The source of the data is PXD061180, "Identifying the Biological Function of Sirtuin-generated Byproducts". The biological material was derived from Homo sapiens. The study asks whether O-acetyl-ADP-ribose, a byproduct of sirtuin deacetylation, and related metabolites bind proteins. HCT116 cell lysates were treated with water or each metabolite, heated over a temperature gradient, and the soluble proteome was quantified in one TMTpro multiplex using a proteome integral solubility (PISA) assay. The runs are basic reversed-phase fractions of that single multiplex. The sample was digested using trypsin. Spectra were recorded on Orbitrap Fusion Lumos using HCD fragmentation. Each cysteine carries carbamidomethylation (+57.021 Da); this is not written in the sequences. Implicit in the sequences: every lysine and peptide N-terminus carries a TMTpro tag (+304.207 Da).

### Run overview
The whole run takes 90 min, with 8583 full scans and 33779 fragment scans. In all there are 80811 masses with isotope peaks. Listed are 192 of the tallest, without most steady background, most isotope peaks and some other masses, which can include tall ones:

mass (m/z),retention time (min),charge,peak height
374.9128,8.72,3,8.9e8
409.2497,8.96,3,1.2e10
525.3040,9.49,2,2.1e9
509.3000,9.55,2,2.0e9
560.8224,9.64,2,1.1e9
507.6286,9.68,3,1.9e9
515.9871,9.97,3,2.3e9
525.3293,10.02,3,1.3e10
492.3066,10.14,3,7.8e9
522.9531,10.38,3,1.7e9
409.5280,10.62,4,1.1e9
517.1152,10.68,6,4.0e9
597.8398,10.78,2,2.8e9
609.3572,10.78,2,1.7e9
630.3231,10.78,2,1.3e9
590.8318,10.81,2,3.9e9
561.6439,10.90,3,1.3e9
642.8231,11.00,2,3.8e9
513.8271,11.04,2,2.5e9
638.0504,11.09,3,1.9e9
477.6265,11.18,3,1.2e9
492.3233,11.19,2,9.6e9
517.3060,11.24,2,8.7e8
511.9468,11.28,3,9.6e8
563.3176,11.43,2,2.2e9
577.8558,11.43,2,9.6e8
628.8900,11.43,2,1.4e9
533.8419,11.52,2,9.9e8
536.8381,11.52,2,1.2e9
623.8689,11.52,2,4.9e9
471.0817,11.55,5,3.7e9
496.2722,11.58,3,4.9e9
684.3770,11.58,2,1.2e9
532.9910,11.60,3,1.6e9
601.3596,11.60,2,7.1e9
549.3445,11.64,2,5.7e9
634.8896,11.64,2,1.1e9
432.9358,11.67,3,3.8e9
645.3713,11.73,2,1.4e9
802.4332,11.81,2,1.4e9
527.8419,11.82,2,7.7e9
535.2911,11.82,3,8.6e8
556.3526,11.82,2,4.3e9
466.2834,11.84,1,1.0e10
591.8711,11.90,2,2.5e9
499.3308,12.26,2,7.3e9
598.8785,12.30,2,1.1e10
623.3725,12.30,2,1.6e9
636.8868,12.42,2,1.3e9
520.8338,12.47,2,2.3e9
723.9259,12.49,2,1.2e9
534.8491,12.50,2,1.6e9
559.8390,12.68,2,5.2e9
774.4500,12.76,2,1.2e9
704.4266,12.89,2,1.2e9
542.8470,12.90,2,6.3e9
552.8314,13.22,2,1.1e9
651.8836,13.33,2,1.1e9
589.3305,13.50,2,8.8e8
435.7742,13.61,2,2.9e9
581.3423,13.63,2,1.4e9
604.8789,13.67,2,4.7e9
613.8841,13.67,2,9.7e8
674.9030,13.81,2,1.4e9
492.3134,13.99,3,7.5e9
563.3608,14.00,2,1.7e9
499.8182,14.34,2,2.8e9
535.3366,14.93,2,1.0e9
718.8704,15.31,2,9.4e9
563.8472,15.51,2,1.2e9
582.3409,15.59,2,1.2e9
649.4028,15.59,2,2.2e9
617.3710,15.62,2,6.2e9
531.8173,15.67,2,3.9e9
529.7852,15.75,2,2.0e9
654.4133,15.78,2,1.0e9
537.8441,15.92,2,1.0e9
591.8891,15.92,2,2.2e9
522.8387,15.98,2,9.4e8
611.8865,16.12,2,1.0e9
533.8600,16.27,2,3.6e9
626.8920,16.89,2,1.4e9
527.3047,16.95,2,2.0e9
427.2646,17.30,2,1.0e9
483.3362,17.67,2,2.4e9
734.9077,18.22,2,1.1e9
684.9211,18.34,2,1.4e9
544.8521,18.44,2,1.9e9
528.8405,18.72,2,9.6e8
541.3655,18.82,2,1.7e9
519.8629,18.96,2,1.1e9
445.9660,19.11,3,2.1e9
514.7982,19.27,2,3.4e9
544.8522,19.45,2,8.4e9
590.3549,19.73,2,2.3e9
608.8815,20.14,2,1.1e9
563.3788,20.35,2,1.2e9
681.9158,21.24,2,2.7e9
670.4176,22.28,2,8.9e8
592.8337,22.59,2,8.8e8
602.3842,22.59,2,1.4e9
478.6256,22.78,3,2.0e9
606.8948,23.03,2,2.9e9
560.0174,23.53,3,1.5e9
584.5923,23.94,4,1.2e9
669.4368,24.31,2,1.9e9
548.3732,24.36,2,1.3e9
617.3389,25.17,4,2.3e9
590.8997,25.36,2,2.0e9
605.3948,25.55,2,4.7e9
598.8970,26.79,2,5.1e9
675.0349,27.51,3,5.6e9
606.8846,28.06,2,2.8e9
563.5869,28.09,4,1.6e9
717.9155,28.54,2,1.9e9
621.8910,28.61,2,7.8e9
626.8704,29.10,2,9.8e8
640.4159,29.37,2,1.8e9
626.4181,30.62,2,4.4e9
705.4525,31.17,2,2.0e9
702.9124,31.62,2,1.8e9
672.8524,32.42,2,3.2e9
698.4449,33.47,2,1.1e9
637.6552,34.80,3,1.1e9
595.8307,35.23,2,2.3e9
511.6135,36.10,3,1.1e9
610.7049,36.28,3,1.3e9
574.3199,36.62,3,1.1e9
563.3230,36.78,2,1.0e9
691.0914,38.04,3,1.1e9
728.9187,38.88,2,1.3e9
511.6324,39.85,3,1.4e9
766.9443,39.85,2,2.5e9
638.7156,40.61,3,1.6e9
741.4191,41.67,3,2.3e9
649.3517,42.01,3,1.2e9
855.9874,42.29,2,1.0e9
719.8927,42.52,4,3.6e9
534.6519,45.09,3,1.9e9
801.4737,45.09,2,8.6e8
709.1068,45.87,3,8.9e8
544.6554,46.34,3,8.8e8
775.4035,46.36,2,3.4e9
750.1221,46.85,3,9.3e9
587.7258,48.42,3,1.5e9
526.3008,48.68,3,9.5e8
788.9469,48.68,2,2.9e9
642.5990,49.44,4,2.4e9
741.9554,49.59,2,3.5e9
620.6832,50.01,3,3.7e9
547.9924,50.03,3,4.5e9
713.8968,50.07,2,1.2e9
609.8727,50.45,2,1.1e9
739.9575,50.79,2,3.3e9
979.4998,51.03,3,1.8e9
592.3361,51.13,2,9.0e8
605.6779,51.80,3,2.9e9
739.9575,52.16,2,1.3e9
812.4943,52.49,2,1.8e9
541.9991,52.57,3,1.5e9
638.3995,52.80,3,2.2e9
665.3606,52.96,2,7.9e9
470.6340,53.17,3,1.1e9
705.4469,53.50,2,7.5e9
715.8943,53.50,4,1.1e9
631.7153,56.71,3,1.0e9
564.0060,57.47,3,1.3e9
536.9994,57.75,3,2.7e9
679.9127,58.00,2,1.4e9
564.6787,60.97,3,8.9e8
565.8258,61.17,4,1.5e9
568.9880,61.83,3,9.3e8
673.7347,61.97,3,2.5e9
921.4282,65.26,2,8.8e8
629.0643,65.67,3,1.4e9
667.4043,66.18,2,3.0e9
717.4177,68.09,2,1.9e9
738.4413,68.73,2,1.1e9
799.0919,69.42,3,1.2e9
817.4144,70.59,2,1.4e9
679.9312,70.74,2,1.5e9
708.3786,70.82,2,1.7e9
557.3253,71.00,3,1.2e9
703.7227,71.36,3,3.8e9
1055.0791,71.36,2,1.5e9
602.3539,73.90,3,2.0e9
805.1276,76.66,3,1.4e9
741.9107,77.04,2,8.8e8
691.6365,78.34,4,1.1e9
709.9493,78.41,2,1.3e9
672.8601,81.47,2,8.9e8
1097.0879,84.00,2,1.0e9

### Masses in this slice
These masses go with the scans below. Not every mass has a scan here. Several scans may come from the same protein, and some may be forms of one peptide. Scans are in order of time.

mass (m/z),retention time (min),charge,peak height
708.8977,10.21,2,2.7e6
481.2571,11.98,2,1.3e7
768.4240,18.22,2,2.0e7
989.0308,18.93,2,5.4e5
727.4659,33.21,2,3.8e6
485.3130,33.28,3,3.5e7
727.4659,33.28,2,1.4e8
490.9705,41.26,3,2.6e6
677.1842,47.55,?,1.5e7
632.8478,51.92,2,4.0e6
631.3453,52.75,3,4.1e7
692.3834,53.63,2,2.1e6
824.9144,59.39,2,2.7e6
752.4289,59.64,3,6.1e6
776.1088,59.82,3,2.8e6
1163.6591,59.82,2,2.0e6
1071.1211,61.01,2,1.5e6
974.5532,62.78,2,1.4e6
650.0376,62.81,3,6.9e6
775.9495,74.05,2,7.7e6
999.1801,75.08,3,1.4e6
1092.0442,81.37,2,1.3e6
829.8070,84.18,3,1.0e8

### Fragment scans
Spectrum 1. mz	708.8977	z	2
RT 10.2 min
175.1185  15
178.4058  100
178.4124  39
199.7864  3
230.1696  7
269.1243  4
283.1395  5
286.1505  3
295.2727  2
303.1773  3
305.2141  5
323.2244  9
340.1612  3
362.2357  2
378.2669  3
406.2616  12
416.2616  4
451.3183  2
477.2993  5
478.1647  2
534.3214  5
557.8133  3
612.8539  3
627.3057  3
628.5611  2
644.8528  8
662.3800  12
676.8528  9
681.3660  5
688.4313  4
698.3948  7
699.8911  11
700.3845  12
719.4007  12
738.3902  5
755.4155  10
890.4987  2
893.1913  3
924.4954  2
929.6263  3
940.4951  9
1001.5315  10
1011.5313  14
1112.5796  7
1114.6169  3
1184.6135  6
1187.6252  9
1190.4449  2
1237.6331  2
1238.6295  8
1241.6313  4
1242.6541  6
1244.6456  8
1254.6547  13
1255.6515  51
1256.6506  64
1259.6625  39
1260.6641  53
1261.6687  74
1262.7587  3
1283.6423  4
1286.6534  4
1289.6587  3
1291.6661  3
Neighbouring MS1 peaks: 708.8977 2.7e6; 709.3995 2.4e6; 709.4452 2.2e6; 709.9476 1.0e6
Fragment matches:
175.1185	y(1) +R
303.1773	y(2) +Q
416.2616	y(3) +L
698.3948	y(6) +PGQ
755.4155	y(7) +G
940.4951	y(9) +GQ
1011.5313	y(10) +A
406.2616	b(1) +T
477.2993	b(2) +A
534.3214	b(3) +G
662.3800	b(4) +Q
719.4007	b(5) +G
1001.5315	b(8) +PGQ
1114.6169	b(9) +L
286.1505	y(2)-NH3
681.3660	y(6)-NH3
738.3902	y(7)-NH3
378.2669	a(1)
699.8911	precursor-H2O^2
700.3845	precursor-NH3^2
283.1395	QGP internal
340.1612	GQGP internal
305.2141	tag ion
Best hit: TAGQGPGQLQR
Match probability: 0.99
Not ruled out: nothing close

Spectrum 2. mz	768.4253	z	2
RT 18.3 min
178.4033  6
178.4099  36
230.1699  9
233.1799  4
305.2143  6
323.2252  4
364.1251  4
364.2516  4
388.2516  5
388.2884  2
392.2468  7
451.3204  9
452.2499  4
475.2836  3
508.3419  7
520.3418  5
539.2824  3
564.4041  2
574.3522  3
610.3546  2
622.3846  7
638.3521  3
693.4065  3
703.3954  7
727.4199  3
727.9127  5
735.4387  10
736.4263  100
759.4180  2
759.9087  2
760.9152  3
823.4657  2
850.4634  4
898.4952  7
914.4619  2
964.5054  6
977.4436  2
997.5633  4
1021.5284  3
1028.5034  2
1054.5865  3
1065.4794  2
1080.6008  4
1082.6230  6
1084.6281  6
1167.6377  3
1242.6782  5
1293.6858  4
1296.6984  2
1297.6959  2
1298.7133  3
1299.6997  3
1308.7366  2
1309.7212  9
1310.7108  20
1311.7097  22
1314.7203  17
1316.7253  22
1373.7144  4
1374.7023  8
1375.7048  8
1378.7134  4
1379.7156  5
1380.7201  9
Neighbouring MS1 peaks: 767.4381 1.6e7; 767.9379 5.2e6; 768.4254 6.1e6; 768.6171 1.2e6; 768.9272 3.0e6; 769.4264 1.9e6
Fragment matches:
451.3204	y(1) +K
508.3419	y(2) +G
622.3846	y(3) +N
898.4952	y(5) +EF
997.5633	y(6) +V
392.2468	b(1) +S
539.2824	b(2) +M[Oxidation]
638.3521	b(3) +V
914.4619	b(5) +EF
1028.5034	b(6) +N
1080.6008	y(7)-CH4SO
475.2836	b(2)-CH4SO
574.3522	b(3)-CH4SO
703.3954	b(4)-CH4SO
850.4634	b(5)-CH4SO
964.5054	b(6)-CH4SO
1021.5284	b(7)-CH4SO
364.2516	a(1)
610.3546	a(3)
736.4263	precursor-CH4SO^2
759.4180	precursor-H2O^2
759.9087	precursor-NH3^2
305.2143	tag ion
Best hit: SM[Oxidation]VEFNGK
Match probability: 0.75
Not ruled out: nothing close

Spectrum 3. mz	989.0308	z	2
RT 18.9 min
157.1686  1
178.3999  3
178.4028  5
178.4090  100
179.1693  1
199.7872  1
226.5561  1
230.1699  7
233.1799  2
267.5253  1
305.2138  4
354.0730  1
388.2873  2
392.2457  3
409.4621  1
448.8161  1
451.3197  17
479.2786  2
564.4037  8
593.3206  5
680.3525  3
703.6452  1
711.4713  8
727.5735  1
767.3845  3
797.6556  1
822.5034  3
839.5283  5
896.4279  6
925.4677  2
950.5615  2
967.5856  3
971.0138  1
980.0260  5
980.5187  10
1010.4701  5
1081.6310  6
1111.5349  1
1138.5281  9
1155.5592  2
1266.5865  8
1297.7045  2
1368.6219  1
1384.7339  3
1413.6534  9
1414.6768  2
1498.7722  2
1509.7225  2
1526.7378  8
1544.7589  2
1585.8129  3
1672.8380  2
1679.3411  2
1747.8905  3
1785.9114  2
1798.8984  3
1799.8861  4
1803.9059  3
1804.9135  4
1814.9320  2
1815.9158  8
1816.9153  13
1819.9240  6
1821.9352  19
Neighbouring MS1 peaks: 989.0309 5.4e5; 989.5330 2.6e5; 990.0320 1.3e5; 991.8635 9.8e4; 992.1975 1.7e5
Fragment matches:
451.3197	y(1) +K
564.4037	y(2) +L
711.4713	y(3) +F
839.5283	y(4) +Q
967.5856	y(5) +Q
1081.6310	y(6) +N
1297.7045	y(8) +SE
1384.7339	y(9) +S
1498.7722	y(10) +N
1585.8129	y(11) +S
392.2457	b(1) +S
479.2786	b(2) +S
593.3206	b(3) +N
680.3525	b(4) +S
767.3845	b(5) +S
896.4279	b(6) +E
1010.4701	b(7) +N
1138.5281	b(8) +Q
1266.5865	b(9) +Q
1413.6534	b(10) +F
1526.7378	b(11) +L
822.5034	y(4)-NH3
950.5615	y(5)-NH3
1509.7225	b(11)-NH3
980.0260	precursor-H2O^2
980.5187	precursor-NH3^2
305.2138	tag ion
Best hit: SSNSSENQQFLK
Match probability: 0.99
Not ruled out: nothing close

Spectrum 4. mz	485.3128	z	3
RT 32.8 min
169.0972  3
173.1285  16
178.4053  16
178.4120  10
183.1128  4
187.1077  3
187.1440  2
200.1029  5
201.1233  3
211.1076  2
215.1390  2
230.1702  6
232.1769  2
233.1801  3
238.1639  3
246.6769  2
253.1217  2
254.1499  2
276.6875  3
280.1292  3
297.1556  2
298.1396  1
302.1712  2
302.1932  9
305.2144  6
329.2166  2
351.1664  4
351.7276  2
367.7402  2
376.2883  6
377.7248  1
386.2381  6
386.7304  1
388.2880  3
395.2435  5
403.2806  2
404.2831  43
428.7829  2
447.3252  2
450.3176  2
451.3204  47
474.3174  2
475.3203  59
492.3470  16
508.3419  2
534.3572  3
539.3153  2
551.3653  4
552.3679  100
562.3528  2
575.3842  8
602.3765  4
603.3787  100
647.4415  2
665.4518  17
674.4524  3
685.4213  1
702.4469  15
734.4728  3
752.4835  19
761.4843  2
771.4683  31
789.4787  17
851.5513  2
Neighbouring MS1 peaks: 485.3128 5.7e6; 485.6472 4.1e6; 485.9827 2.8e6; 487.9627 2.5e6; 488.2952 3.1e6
Fragment matches:
451.3204	y(1) +K
552.3679	y(2) +T
276.6875	y(2)^2
665.4518	y(3) +I
752.4835	y(4) +S
851.5513	y(5) +V
404.2831	b(1) +V
475.3203	b(2) +A
603.3787	b(3) +Q
702.4469	b(4) +V
789.4787	b(5) +S
534.3572	y(2)-H2O
647.4415	y(3)-H2O
734.4728	y(4)-H2O
367.7402	y(4)-H2O^2
685.4213	b(4)-NH3
771.4683	b(5)-H2O
376.2883	a(1)
447.3252	a(2)
575.3842	a(3)
674.4524	a(4)
761.4843	a(5)
169.0972	VS-H2O internal
173.1285	SI-CO internal
183.1128	SI-H2O internal
187.1077	VS internal
187.1440	IT-CO internal
200.1029	AQ internal
201.1233	SI internal
215.1390	IT internal
302.1712	SIT internal
305.2144	tag ion
Best hit: VAQVSITK
Match probability: 0.99
Not ruled out: nothing close

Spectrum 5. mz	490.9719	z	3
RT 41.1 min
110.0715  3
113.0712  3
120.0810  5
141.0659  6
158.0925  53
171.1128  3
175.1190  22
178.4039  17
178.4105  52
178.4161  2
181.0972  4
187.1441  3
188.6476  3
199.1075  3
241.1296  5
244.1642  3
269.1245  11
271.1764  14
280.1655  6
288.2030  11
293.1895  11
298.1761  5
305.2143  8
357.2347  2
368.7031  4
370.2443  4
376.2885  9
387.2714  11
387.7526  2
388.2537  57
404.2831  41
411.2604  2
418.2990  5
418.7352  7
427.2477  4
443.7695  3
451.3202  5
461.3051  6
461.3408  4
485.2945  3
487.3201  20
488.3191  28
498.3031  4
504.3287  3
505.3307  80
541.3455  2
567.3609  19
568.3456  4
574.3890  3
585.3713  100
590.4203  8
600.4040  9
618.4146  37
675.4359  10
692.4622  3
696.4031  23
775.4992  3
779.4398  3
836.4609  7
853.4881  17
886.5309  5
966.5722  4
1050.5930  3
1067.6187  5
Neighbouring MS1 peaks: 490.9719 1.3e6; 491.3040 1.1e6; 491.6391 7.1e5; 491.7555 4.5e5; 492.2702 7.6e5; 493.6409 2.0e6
Fragment matches:
175.1190	y(1) +R
288.2030	y(2) +L
387.2714	y(3) +V
488.3191	y(4) +T
585.3713	y(5) +P
293.1895	y(5)^2
853.4881	y(8) +GT[Dehydrated]Q
427.2477	y(8)^2
966.5722	y(9) +L
1067.6187	y(10) +T
404.2831	b(1) +V
505.3307	b(2) +T
618.4146	b(3) +L
675.4359	b(4) +G
886.5309	b(6) +T[Dehydrated]Q
158.0925	y(1)-NH3
271.1764	y(2)-NH3
370.2443	y(3)-NH3
567.3609	y(5)-H2O
568.3456	y(5)-NH3
696.4031	y(6)-NH3
779.4398	y(7)-NH3
836.4609	y(8)-NH3
418.7352	y(8)-NH3^2
1050.5930	y(10)-NH3
487.3201	b(2)-H2O
600.4040	b(3)-H2O
376.2885	a(1)
590.4203	a(3)
485.2945	precursor-NH3^3
113.0712	GT[Dehydrated]-CO internal
141.0659	GT[Dehydrated] internal
171.1128	LG internal
181.0972	PT-H2O internal
199.1075	PT internal
269.1245	GT[Dehydrated]Q internal
280.1655	PTV-H2O internal
298.1761	PTV internal
411.2604	PTVL internal
305.2143	tag ion
Best hit: VTLGT[Dehydrated]QPTVLR
Match probability: 0.90
Not ruled out: nothing close

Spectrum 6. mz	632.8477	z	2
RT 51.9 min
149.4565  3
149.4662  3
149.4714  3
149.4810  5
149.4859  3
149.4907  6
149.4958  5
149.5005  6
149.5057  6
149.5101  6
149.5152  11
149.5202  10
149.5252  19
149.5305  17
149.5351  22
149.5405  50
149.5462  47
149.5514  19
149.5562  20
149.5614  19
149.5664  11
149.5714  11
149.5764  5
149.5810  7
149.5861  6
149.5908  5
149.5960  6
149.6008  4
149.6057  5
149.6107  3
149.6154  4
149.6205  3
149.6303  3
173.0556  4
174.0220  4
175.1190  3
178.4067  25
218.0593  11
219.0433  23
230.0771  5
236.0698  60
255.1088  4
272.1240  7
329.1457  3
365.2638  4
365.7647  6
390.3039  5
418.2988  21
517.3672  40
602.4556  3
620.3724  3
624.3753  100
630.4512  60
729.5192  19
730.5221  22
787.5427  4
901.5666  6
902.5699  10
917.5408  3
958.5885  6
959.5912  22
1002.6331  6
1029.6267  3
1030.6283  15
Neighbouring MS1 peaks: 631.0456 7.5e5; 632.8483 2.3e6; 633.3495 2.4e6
Fragment matches:
236.0698	y(2) +CG
418.2988	b(1) +L
517.3672	b(2) +V
630.4512	b(3) +I
729.5192	b(4) +V
901.5666	b(6) +GD
958.5885	b(7) +G
1029.6267	b(8) +A
218.0593	y(2)-H2O
390.3039	a(1)
602.4556	a(3)
230.0771	GDG internal
272.1240	VGD internal
329.1457	VGDG internal
Best hit: LVIVGDGACG
Match probability: 0.99
Not ruled out: nothing close

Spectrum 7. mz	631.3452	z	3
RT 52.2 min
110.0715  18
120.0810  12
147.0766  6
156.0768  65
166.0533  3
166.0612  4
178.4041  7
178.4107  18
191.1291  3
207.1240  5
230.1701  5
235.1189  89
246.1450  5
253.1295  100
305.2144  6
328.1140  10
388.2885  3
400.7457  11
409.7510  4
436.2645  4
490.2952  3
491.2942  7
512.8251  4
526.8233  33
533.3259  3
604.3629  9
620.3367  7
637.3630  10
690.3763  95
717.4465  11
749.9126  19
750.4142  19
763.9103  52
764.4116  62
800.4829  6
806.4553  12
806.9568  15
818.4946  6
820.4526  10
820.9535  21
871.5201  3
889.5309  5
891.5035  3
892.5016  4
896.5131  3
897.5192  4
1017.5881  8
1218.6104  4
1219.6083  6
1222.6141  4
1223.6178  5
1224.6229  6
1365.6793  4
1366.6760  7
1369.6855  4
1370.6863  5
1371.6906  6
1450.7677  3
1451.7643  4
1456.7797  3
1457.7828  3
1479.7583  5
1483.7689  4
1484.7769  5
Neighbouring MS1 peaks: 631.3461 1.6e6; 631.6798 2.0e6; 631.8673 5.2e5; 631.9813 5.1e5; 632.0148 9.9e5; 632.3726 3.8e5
Fragment matches:
156.0768	y(1) +H
253.1295	y(2) +P
491.2942	b(1) +W
620.3367	b(2) +E
526.8233	b(3)^2 +K
690.3763	b(6)^2 +PDD
763.9103	b(7)^2 +F
820.4526	b(8)^2 +I
235.1189	y(2)-H2O
328.1140	PDD internal
110.0715	imm. H
120.0810	imm. F
305.2144	tag ion
764.4116	b(7)^2 13C
Best hit: WEKPDDFIPH
Match probability: 0.99
Not ruled out: nothing close

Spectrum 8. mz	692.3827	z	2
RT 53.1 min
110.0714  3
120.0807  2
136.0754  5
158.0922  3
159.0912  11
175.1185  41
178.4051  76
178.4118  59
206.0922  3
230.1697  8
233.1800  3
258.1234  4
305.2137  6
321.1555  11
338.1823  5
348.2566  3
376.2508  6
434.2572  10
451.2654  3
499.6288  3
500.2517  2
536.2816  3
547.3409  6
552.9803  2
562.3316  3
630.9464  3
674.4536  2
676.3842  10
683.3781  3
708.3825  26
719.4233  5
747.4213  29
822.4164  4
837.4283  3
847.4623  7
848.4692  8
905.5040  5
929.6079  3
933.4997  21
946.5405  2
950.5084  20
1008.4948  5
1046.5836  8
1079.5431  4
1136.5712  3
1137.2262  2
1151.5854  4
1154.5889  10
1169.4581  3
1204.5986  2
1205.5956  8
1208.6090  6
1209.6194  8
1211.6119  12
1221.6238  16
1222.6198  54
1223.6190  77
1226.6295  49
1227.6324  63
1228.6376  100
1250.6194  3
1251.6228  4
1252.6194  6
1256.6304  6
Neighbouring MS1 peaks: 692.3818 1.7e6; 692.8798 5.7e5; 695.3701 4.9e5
Fragment matches:
175.1185	y(1) +R
338.1823	y(2) +Y
451.2654	y(3) +I
708.3825	y(5) +AW
837.4283	y(6) +E
950.5084	y(7) +I
434.2572	b(1) +E
547.3409	b(2) +I
676.3842	b(3) +E
747.4213	b(4) +A
933.4997	b(5) +W
1046.5836	b(6) +I
158.0922	y(1)-NH3
321.1555	y(2)-NH3
719.4233	a(4)
905.5040	a(5)
683.3781	precursor-H2O^2
500.2517	IEAW internal
136.0754	imm. Y
159.0912	imm. W
305.2137	tag ion
Best hit: EIEAWIYR
Match probability: 0.99
Not ruled out: nothing close

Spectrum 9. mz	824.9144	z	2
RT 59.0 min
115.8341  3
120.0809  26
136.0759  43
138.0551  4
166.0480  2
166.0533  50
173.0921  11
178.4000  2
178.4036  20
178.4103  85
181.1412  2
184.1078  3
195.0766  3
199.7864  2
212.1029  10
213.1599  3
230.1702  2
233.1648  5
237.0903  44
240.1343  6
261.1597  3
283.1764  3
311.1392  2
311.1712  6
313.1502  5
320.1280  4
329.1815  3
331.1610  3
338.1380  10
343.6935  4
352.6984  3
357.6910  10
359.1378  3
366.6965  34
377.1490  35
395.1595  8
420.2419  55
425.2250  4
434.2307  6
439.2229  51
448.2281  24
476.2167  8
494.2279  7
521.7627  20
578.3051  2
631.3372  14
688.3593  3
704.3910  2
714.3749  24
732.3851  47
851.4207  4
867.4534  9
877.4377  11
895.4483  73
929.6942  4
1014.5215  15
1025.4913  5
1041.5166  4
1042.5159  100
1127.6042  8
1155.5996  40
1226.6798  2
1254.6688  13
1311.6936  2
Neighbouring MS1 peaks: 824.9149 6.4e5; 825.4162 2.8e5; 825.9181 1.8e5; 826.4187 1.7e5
Fragment matches:
166.0533	y(1) +M[Oxidation]
237.0903	y(2) +A
338.1380	y(3) +T
395.1595	y(4) +G
494.2279	y(5) +V
420.2419	b(1) +D
631.3372	b(3) +PN
732.3851	b(4) +T
895.4483	b(5) +Y
1042.5159	b(6) +F
1155.5996	b(7) +I
1254.6688	b(8) +V
1311.6936	b(9) +G
173.0921	y(2)-CH4SO
320.1280	y(3)-H2O
331.1610	y(4)-CH4SO
377.1490	y(4)-H2O
476.2167	y(5)-H2O
714.3749	b(4)-H2O
877.4377	b(5)-H2O
1025.4913	b(6)-NH3
704.3910	a(4)
867.4534	a(5)
1014.5215	a(6)
1127.6042	a(7)
1226.6798	a(8)
184.1078	PN-CO internal
212.1029	PN internal
213.1599	IV internal
233.1648	FI-CO internal
261.1597	FI internal
311.1392	YF internal
313.1502	PNT internal
329.1815	VGTA internal
120.0809	imm. F
136.0759	imm. Y
Best hit: DPNTYFIVGTAM[Oxidation]
Match probability: 0.99
Not ruled out: nothing close

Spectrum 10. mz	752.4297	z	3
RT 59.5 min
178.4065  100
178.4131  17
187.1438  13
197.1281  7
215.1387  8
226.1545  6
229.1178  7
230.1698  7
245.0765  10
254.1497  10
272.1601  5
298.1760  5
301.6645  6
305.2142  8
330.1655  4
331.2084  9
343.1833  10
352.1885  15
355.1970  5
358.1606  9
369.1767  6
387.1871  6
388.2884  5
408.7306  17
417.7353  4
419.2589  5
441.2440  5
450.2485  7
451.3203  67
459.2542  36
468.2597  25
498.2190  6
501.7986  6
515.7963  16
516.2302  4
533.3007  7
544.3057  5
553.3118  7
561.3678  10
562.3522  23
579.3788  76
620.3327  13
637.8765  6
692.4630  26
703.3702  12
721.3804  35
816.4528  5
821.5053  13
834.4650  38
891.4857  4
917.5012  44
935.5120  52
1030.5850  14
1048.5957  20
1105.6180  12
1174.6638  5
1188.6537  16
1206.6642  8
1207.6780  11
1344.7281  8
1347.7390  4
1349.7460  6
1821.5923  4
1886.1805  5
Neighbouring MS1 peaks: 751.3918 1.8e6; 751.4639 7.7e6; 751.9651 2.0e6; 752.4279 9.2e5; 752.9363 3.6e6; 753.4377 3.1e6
Fragment matches:
451.3203	y(1) +K
579.3788	y(2) +Q
692.4630	y(3) +I
821.5053	y(4) +E
1207.6780	y(8)
419.2589	b(1) +N
533.3007	b(2) +N
620.3327	b(3) +S
721.3804	b(4) +T
834.4650	b(5) +L
935.5120	b(6) +T
1048.5957	b(7) +I
1105.6180	b(8) +G
1206.6642	b(9) +T
561.3678	y(2)-H2O
562.3522	y(2)-NH3
703.3702	b(4)-H2O
816.4528	b(5)-H2O
917.5012	b(6)-H2O
1030.5850	b(7)-H2O
1188.6537	b(9)-H2O
187.1438	TL-CO internal
197.1281	TL-H2O internal
215.1387	TL internal
229.1178	ID internal
245.0765	DE internal
254.1497	TIG-H2O internal
272.1601	TIG internal
330.1655	TID internal
358.1606	IDE internal
387.1871	GTID internal
305.2142	tag ion
Best hit: NNSTLTIGTIDEIQK
Match probability: 0.99
Not ruled out: nothing close

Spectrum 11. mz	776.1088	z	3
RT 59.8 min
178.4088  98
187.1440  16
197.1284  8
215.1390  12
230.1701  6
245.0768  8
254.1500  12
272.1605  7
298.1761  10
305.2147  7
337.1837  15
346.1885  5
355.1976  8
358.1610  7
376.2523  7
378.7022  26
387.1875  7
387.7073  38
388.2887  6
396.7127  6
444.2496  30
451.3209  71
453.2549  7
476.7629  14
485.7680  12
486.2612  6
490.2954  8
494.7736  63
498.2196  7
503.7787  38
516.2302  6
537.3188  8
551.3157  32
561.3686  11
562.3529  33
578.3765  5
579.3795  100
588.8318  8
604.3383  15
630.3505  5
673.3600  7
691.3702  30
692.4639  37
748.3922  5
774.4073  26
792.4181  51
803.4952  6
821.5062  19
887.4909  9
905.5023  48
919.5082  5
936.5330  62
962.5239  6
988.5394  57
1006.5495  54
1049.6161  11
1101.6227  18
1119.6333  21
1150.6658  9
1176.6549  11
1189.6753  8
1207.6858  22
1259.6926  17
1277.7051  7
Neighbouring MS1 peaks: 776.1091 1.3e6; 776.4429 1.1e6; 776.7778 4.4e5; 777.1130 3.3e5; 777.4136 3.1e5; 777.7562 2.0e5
Compared with scan 10, this peptide measures about 71.04 Da heavier. The peaks in common include scan 10's y(1), y(2), y(3), y(4) and y(8). Shifted by that mass: that scan's b(1) to 490.2954 (b(2) here), b(2) to 604.3383 (b(3) here), b(3) to 691.3702 (b(4) here), b(4) to 792.4181 (b(5) here), b(5) to 905.5023 (b(6) here).
Fragment matches:
451.3209	y(1) +K
579.3795	y(2) +Q
692.4639	y(3) +I
821.5062	y(4) +E
936.5330	y(5) +D
1049.6161	y(6) +I
1150.6658	y(7) +T
1207.6858	y(8) +G
376.2523	b(1) +A
490.2954	b(2) +N
604.3383	b(3) +N
691.3702	b(4) +S
792.4181	b(5) +T
905.5023	b(6) +L
1006.5495	b(7) +T
1119.6333	b(8) +I
1176.6549	b(9) +G
1277.7051	b(10) +T
561.3686	y(2)-H2O
562.3529	y(2)-NH3
803.4952	y(4)-H2O
919.5082	y(5)-NH3
1189.6753	y(8)-H2O
673.3600	b(4)-H2O
774.4073	b(5)-H2O
887.4909	b(6)-H2O
988.5394	b(7)-H2O
1101.6227	b(8)-H2O
1259.6926	b(10)-H2O
187.1440	TL-CO internal
197.1284	TL-H2O internal
215.1390	TL internal
245.0768	DE internal
254.1500	TIG-H2O internal
272.1605	TIG internal
358.1610	IDE internal
387.1875	GTID internal
305.2147	tag ion
Best hit: ANNSTLTIGTIDEIQK
Match probability: 0.99
Not ruled out: nothing close

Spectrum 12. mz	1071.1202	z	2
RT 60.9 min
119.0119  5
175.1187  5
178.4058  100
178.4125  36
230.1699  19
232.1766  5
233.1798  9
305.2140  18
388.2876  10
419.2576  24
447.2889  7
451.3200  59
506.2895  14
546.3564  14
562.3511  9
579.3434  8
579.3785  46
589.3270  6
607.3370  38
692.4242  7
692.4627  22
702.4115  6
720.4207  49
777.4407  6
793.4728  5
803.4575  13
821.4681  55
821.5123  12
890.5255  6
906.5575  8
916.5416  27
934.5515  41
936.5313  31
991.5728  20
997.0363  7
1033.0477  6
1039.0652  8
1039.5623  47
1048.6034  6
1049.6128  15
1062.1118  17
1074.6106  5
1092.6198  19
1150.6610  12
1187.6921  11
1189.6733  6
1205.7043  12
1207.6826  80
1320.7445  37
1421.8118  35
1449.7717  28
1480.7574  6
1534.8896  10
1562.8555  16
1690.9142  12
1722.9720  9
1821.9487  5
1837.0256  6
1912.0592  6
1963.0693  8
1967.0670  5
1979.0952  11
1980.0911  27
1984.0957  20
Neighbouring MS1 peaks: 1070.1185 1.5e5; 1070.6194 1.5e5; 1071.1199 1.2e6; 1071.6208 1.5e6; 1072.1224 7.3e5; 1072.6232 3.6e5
Relative to scan 10, the neutral mass is about 114.04 Da lighter. The peaks in common include that scan's b(1), y(1), y(2), y(3) and y(8). Shifted by that mass: scan 10's b(3) to 506.2895 (b(2) here), b(4) to 607.3370 (b(3) here), b(5) to 720.4207 (b(4) here), b(6) to 821.4681 (b(5) here), b(7) to 934.5515 (b(6) here).
Fragment matches:
451.3200	y(1) +K
579.3785	y(2) +Q
692.4627	y(3) +I
936.5313	y(5) +DE
1049.6128	y(6) +I
1150.6610	y(7) +T
1207.6826	y(8) +G
1421.8118	y(10) +TI
1534.8896	y(11) +L
1722.9720	y(13) +ST
419.2576	b(1) +N
506.2895	b(2) +S
607.3370	b(3) +T
720.4207	b(4) +L
821.4681	b(5) +T
934.5515	b(6) +I
991.5728	b(7) +G
1092.6198	b(8) +T
1205.7043	b(9) +I
1449.7717	b(11) +DE
1562.8555	b(12) +I
1690.9142	b(13) +Q
562.3511	y(2)-NH3
1189.6733	y(8)-H2O
589.3270	b(3)-H2O
702.4115	b(4)-H2O
803.4575	b(5)-H2O
916.5416	b(6)-H2O
1074.6106	b(8)-H2O
1187.6921	b(9)-H2O
579.3434	a(3)
692.4242	a(4)
793.4728	a(5)
906.5575	a(6)
1062.1118	precursor-H2O^2
305.2140	tag ion
Best hit: NSTLTIGTIDEIQK
Match probability: 0.99
Not ruled out: nothing close

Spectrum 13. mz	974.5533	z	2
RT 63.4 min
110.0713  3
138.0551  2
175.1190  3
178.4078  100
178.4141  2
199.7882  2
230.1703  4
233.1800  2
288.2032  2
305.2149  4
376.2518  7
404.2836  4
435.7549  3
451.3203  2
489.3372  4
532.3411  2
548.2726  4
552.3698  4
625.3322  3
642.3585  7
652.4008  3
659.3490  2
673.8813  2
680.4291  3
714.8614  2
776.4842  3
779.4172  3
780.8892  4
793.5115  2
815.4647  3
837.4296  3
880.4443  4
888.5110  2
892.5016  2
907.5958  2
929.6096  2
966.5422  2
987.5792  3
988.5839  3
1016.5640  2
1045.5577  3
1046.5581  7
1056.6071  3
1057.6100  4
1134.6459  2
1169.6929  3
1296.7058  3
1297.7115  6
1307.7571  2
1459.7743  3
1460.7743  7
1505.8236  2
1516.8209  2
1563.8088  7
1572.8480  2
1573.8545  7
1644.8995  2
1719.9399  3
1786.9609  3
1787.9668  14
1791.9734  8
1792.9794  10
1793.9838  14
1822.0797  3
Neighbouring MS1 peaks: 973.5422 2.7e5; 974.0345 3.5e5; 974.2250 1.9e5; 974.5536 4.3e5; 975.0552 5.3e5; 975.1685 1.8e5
Fragment matches:
175.1190	y(1) +R
288.2032	y(2) +L
642.3585	y(5) +PQE
779.4172	y(6) +H
892.5016	y(7) +I
1296.7058	y(10) +YLQ
1459.7743	y(11) +Y
1572.8480	y(12) +L
376.2518	b(1) +A
489.3372	b(2) +L
652.4008	b(3) +Y
815.4647	b(4) +Y
1056.6071	b(6) +LQ
1169.6929	b(7) +I
625.3322	y(5)-NH3
110.0713	imm. H
305.2149	tag ion
Best hit: ALYYLQIHPQELR
Match probability: 0.99
Not ruled out: nothing close

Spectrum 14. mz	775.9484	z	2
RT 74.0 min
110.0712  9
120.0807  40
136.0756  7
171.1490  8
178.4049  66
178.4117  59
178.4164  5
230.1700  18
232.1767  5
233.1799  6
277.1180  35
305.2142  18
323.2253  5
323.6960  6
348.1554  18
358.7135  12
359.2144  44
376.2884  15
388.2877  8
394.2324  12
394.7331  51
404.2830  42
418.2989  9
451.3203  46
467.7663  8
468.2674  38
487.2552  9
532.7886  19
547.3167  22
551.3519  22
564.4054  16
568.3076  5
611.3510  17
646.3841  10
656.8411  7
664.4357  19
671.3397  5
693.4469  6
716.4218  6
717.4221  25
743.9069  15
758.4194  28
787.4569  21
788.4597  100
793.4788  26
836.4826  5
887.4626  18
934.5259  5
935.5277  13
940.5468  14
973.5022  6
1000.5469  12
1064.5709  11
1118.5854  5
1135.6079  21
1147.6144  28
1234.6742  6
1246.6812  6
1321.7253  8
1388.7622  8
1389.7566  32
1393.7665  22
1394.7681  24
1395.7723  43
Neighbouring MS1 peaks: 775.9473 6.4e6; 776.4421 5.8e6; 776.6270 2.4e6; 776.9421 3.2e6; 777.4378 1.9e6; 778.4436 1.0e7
Fragment matches:
451.3203	y(1) +K
611.3510	y(2) +C
758.4194	y(3) +F
887.4626	y(4) +E
1000.5469	y(5) +L
1147.6144	y(6) +F
404.2830	b(1) +V
551.3519	b(2) +F
664.4357	b(3) +L
793.4788	b(4) +E
940.5468	b(5) +F
376.2884	a(1)
120.0807	imm. F
305.2142	tag ion
Best hit: VFLEFCK
Match probability: 0.99
Not ruled out: nothing close

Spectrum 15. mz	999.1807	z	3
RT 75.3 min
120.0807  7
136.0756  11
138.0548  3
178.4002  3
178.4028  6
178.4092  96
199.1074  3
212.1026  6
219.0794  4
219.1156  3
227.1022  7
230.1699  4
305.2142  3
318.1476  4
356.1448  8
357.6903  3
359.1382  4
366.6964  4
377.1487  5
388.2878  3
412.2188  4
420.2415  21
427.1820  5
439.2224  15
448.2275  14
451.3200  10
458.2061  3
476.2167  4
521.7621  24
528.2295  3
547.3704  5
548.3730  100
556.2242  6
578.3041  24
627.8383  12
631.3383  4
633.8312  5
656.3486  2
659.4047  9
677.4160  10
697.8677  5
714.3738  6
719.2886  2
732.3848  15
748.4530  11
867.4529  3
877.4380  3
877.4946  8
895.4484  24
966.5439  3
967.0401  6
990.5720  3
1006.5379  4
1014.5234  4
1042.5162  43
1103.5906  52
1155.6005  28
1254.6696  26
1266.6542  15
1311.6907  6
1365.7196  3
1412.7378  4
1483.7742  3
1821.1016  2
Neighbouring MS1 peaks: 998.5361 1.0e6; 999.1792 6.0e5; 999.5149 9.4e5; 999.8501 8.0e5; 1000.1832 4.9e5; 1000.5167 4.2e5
Compared with scan 9, this peptide measures about 1346.71 Da heavier. Shared peaks include that scan's b(1), b(3), b(4), b(5), b(6), b(7), b(8) and b(9).
Fragment matches:
451.3200	y(1) +K
548.3730	y(2) +P
677.4160	y(3) +E
748.4530	y(4) +A
877.4946	y(5) +E
1006.5379	y(6) +E
1103.5906	y(7) +P
1266.6542	y(8) +Y
633.8312	y(8)^2
1365.7196	y(9) +V
420.2415	b(1) +D
631.3383	b(3) +PN
732.3848	b(4) +T
895.4484	b(5) +Y
1042.5162	b(6) +F
1155.6005	b(7) +I
1254.6696	b(8) +V
1311.6907	b(9) +G
1412.7378	b(10) +T
1483.7742	b(11) +A
659.4047	y(3)-H2O
714.3738	b(4)-H2O
877.4380	b(5)-H2O
867.4529	a(5)
1014.5234	a(6)
199.1074	PE-CO internal
212.1026	PN internal
219.0794	AM[Oxidation] internal
227.1022	PE internal
318.1476	AM[Oxidation]V internal
356.1448	PEE internal
377.1487	GTAM[Oxidation] internal
427.1820	PEEA internal
476.2167	PNTY internal
556.2242	PEEAE internal
120.0807	imm. F
136.0756	imm. Y
305.2142	tag ion
Best hit: DPNTYFIVGTAM[Oxidation]VYPEEAEPK
Match probability: 0.99
Not ruled out: nothing close

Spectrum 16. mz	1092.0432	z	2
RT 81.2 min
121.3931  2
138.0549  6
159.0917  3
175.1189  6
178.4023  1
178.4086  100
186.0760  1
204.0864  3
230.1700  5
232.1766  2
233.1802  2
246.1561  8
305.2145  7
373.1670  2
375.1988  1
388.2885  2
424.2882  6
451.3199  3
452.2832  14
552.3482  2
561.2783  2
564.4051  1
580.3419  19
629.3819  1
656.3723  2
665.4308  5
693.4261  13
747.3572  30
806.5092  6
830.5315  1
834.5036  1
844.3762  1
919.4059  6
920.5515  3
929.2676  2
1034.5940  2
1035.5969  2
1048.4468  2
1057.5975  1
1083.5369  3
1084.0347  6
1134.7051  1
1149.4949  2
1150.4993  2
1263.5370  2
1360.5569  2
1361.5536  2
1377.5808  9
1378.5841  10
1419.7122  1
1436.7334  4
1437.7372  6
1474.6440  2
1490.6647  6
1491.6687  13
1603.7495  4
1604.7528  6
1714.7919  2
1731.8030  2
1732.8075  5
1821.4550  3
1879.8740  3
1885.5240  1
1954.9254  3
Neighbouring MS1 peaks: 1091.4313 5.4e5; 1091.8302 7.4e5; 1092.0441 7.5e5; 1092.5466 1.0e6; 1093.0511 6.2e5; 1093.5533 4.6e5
Fragment matches:
175.1189	y(1) +R
246.1561	y(2) +A
375.1988	y(3) +E
561.2783	y(4) +W
747.3572	y(5) +W
919.4059	y(7) +GD
1048.4468	y(8) +E
1149.4949	y(9) +T
1263.5370	y(10) +N
1377.5808	y(11) +N
1490.6647	y(12) +I
1603.7495	y(13) +I
1731.8030	y(14) +Q
452.2832	b(1) +F
580.3419	b(2) +Q
693.4261	b(3) +I
806.5092	b(4) +I
920.5515	b(5) +N
1034.5940	b(6) +N
1436.7334	b(10)
844.3762	y(6)-H2O
1360.5569	y(11)-NH3
1714.7919	y(14)-NH3
1419.7122	b(10)-NH3
424.2882	a(1)
552.3482	a(2)
665.4308	a(3)
1083.5369	precursor-NH3^2
373.1670	WW internal
159.0917	imm. W
305.2145	tag ion
1035.5969	b(6) 13C
1084.0347	precursor-NH3^2 13C
1150.4993	y(9) 13C
1361.5536	y(11)-NH3 13C
1378.5841	y(11) 13C
1437.7372	b(10) 13C
1604.7528	y(13) 13C
Best hit: FQIINNTEGDWWEAR
Match probability: 0.99
Not ruled out: nothing close

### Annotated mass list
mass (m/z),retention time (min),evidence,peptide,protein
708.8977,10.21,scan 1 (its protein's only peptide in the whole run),TAGQGPGQLQR,TGFBR3 (rests on one peptide)
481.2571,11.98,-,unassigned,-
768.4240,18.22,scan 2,SM[Oxidation]VEFNGK (uncertain),"DDB1, if the peptide is right"
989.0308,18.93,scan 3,SSNSSENQQFLK,MADD
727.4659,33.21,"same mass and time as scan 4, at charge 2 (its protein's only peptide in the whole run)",VAQVSITK,EREG (rests on one peptide)
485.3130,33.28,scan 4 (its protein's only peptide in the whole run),VAQVSITK,EREG (rests on one peptide)
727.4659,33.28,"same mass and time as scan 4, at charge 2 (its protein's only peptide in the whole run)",VAQVSITK,EREG (rests on one peptide)
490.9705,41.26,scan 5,VTLGT[Dehydrated]QPTVLR,DDB1
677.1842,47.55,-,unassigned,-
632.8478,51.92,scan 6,LVIVGDGACG,RHOA (or a close relative)
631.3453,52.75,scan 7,WEKPDDFIPH,WBP4
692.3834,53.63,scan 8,EIEAWIYR,MADD
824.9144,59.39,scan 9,DPNTYFIVGTAM[Oxidation],DDB1
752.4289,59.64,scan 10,NNSTLTIGTIDEIQK,DDB1
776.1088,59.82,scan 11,ANNSTLTIGTIDEIQK,DDB1
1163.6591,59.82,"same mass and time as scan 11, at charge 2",ANNSTLTIGTIDEIQK,DDB1
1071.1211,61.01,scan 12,NSTLTIGTIDEIQK,DDB1
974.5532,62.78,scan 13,ALYYLQIHPQELR,DDB1
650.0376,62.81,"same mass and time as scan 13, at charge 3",ALYYLQIHPQELR,DDB1
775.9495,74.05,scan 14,VFLEFCK,MOV10
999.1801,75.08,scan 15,DPNTYFIVGTAM[Oxidation]VYPEEAEPK,DDB1
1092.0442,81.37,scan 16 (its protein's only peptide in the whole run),FQIINNTEGDWWEAR,YES1 (rests on one peptide)
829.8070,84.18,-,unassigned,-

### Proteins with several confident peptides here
- Scans 3 and 8: 2 peptides of MAP kinase-activating death domain protein (MADD, Q8WXG6). These scans cover residues 246-253 and 935-946 of its 1647 residues.
- Scans 5, 9, 10, 11, 12, 13 and 15: 7 peptides of DNA damage-binding protein 1 (DDB1, Q16531). These scans cover residues 515-527, 629-639, 694-709 and 824-844 of its 1140 residues. Scan 2 may belong here too.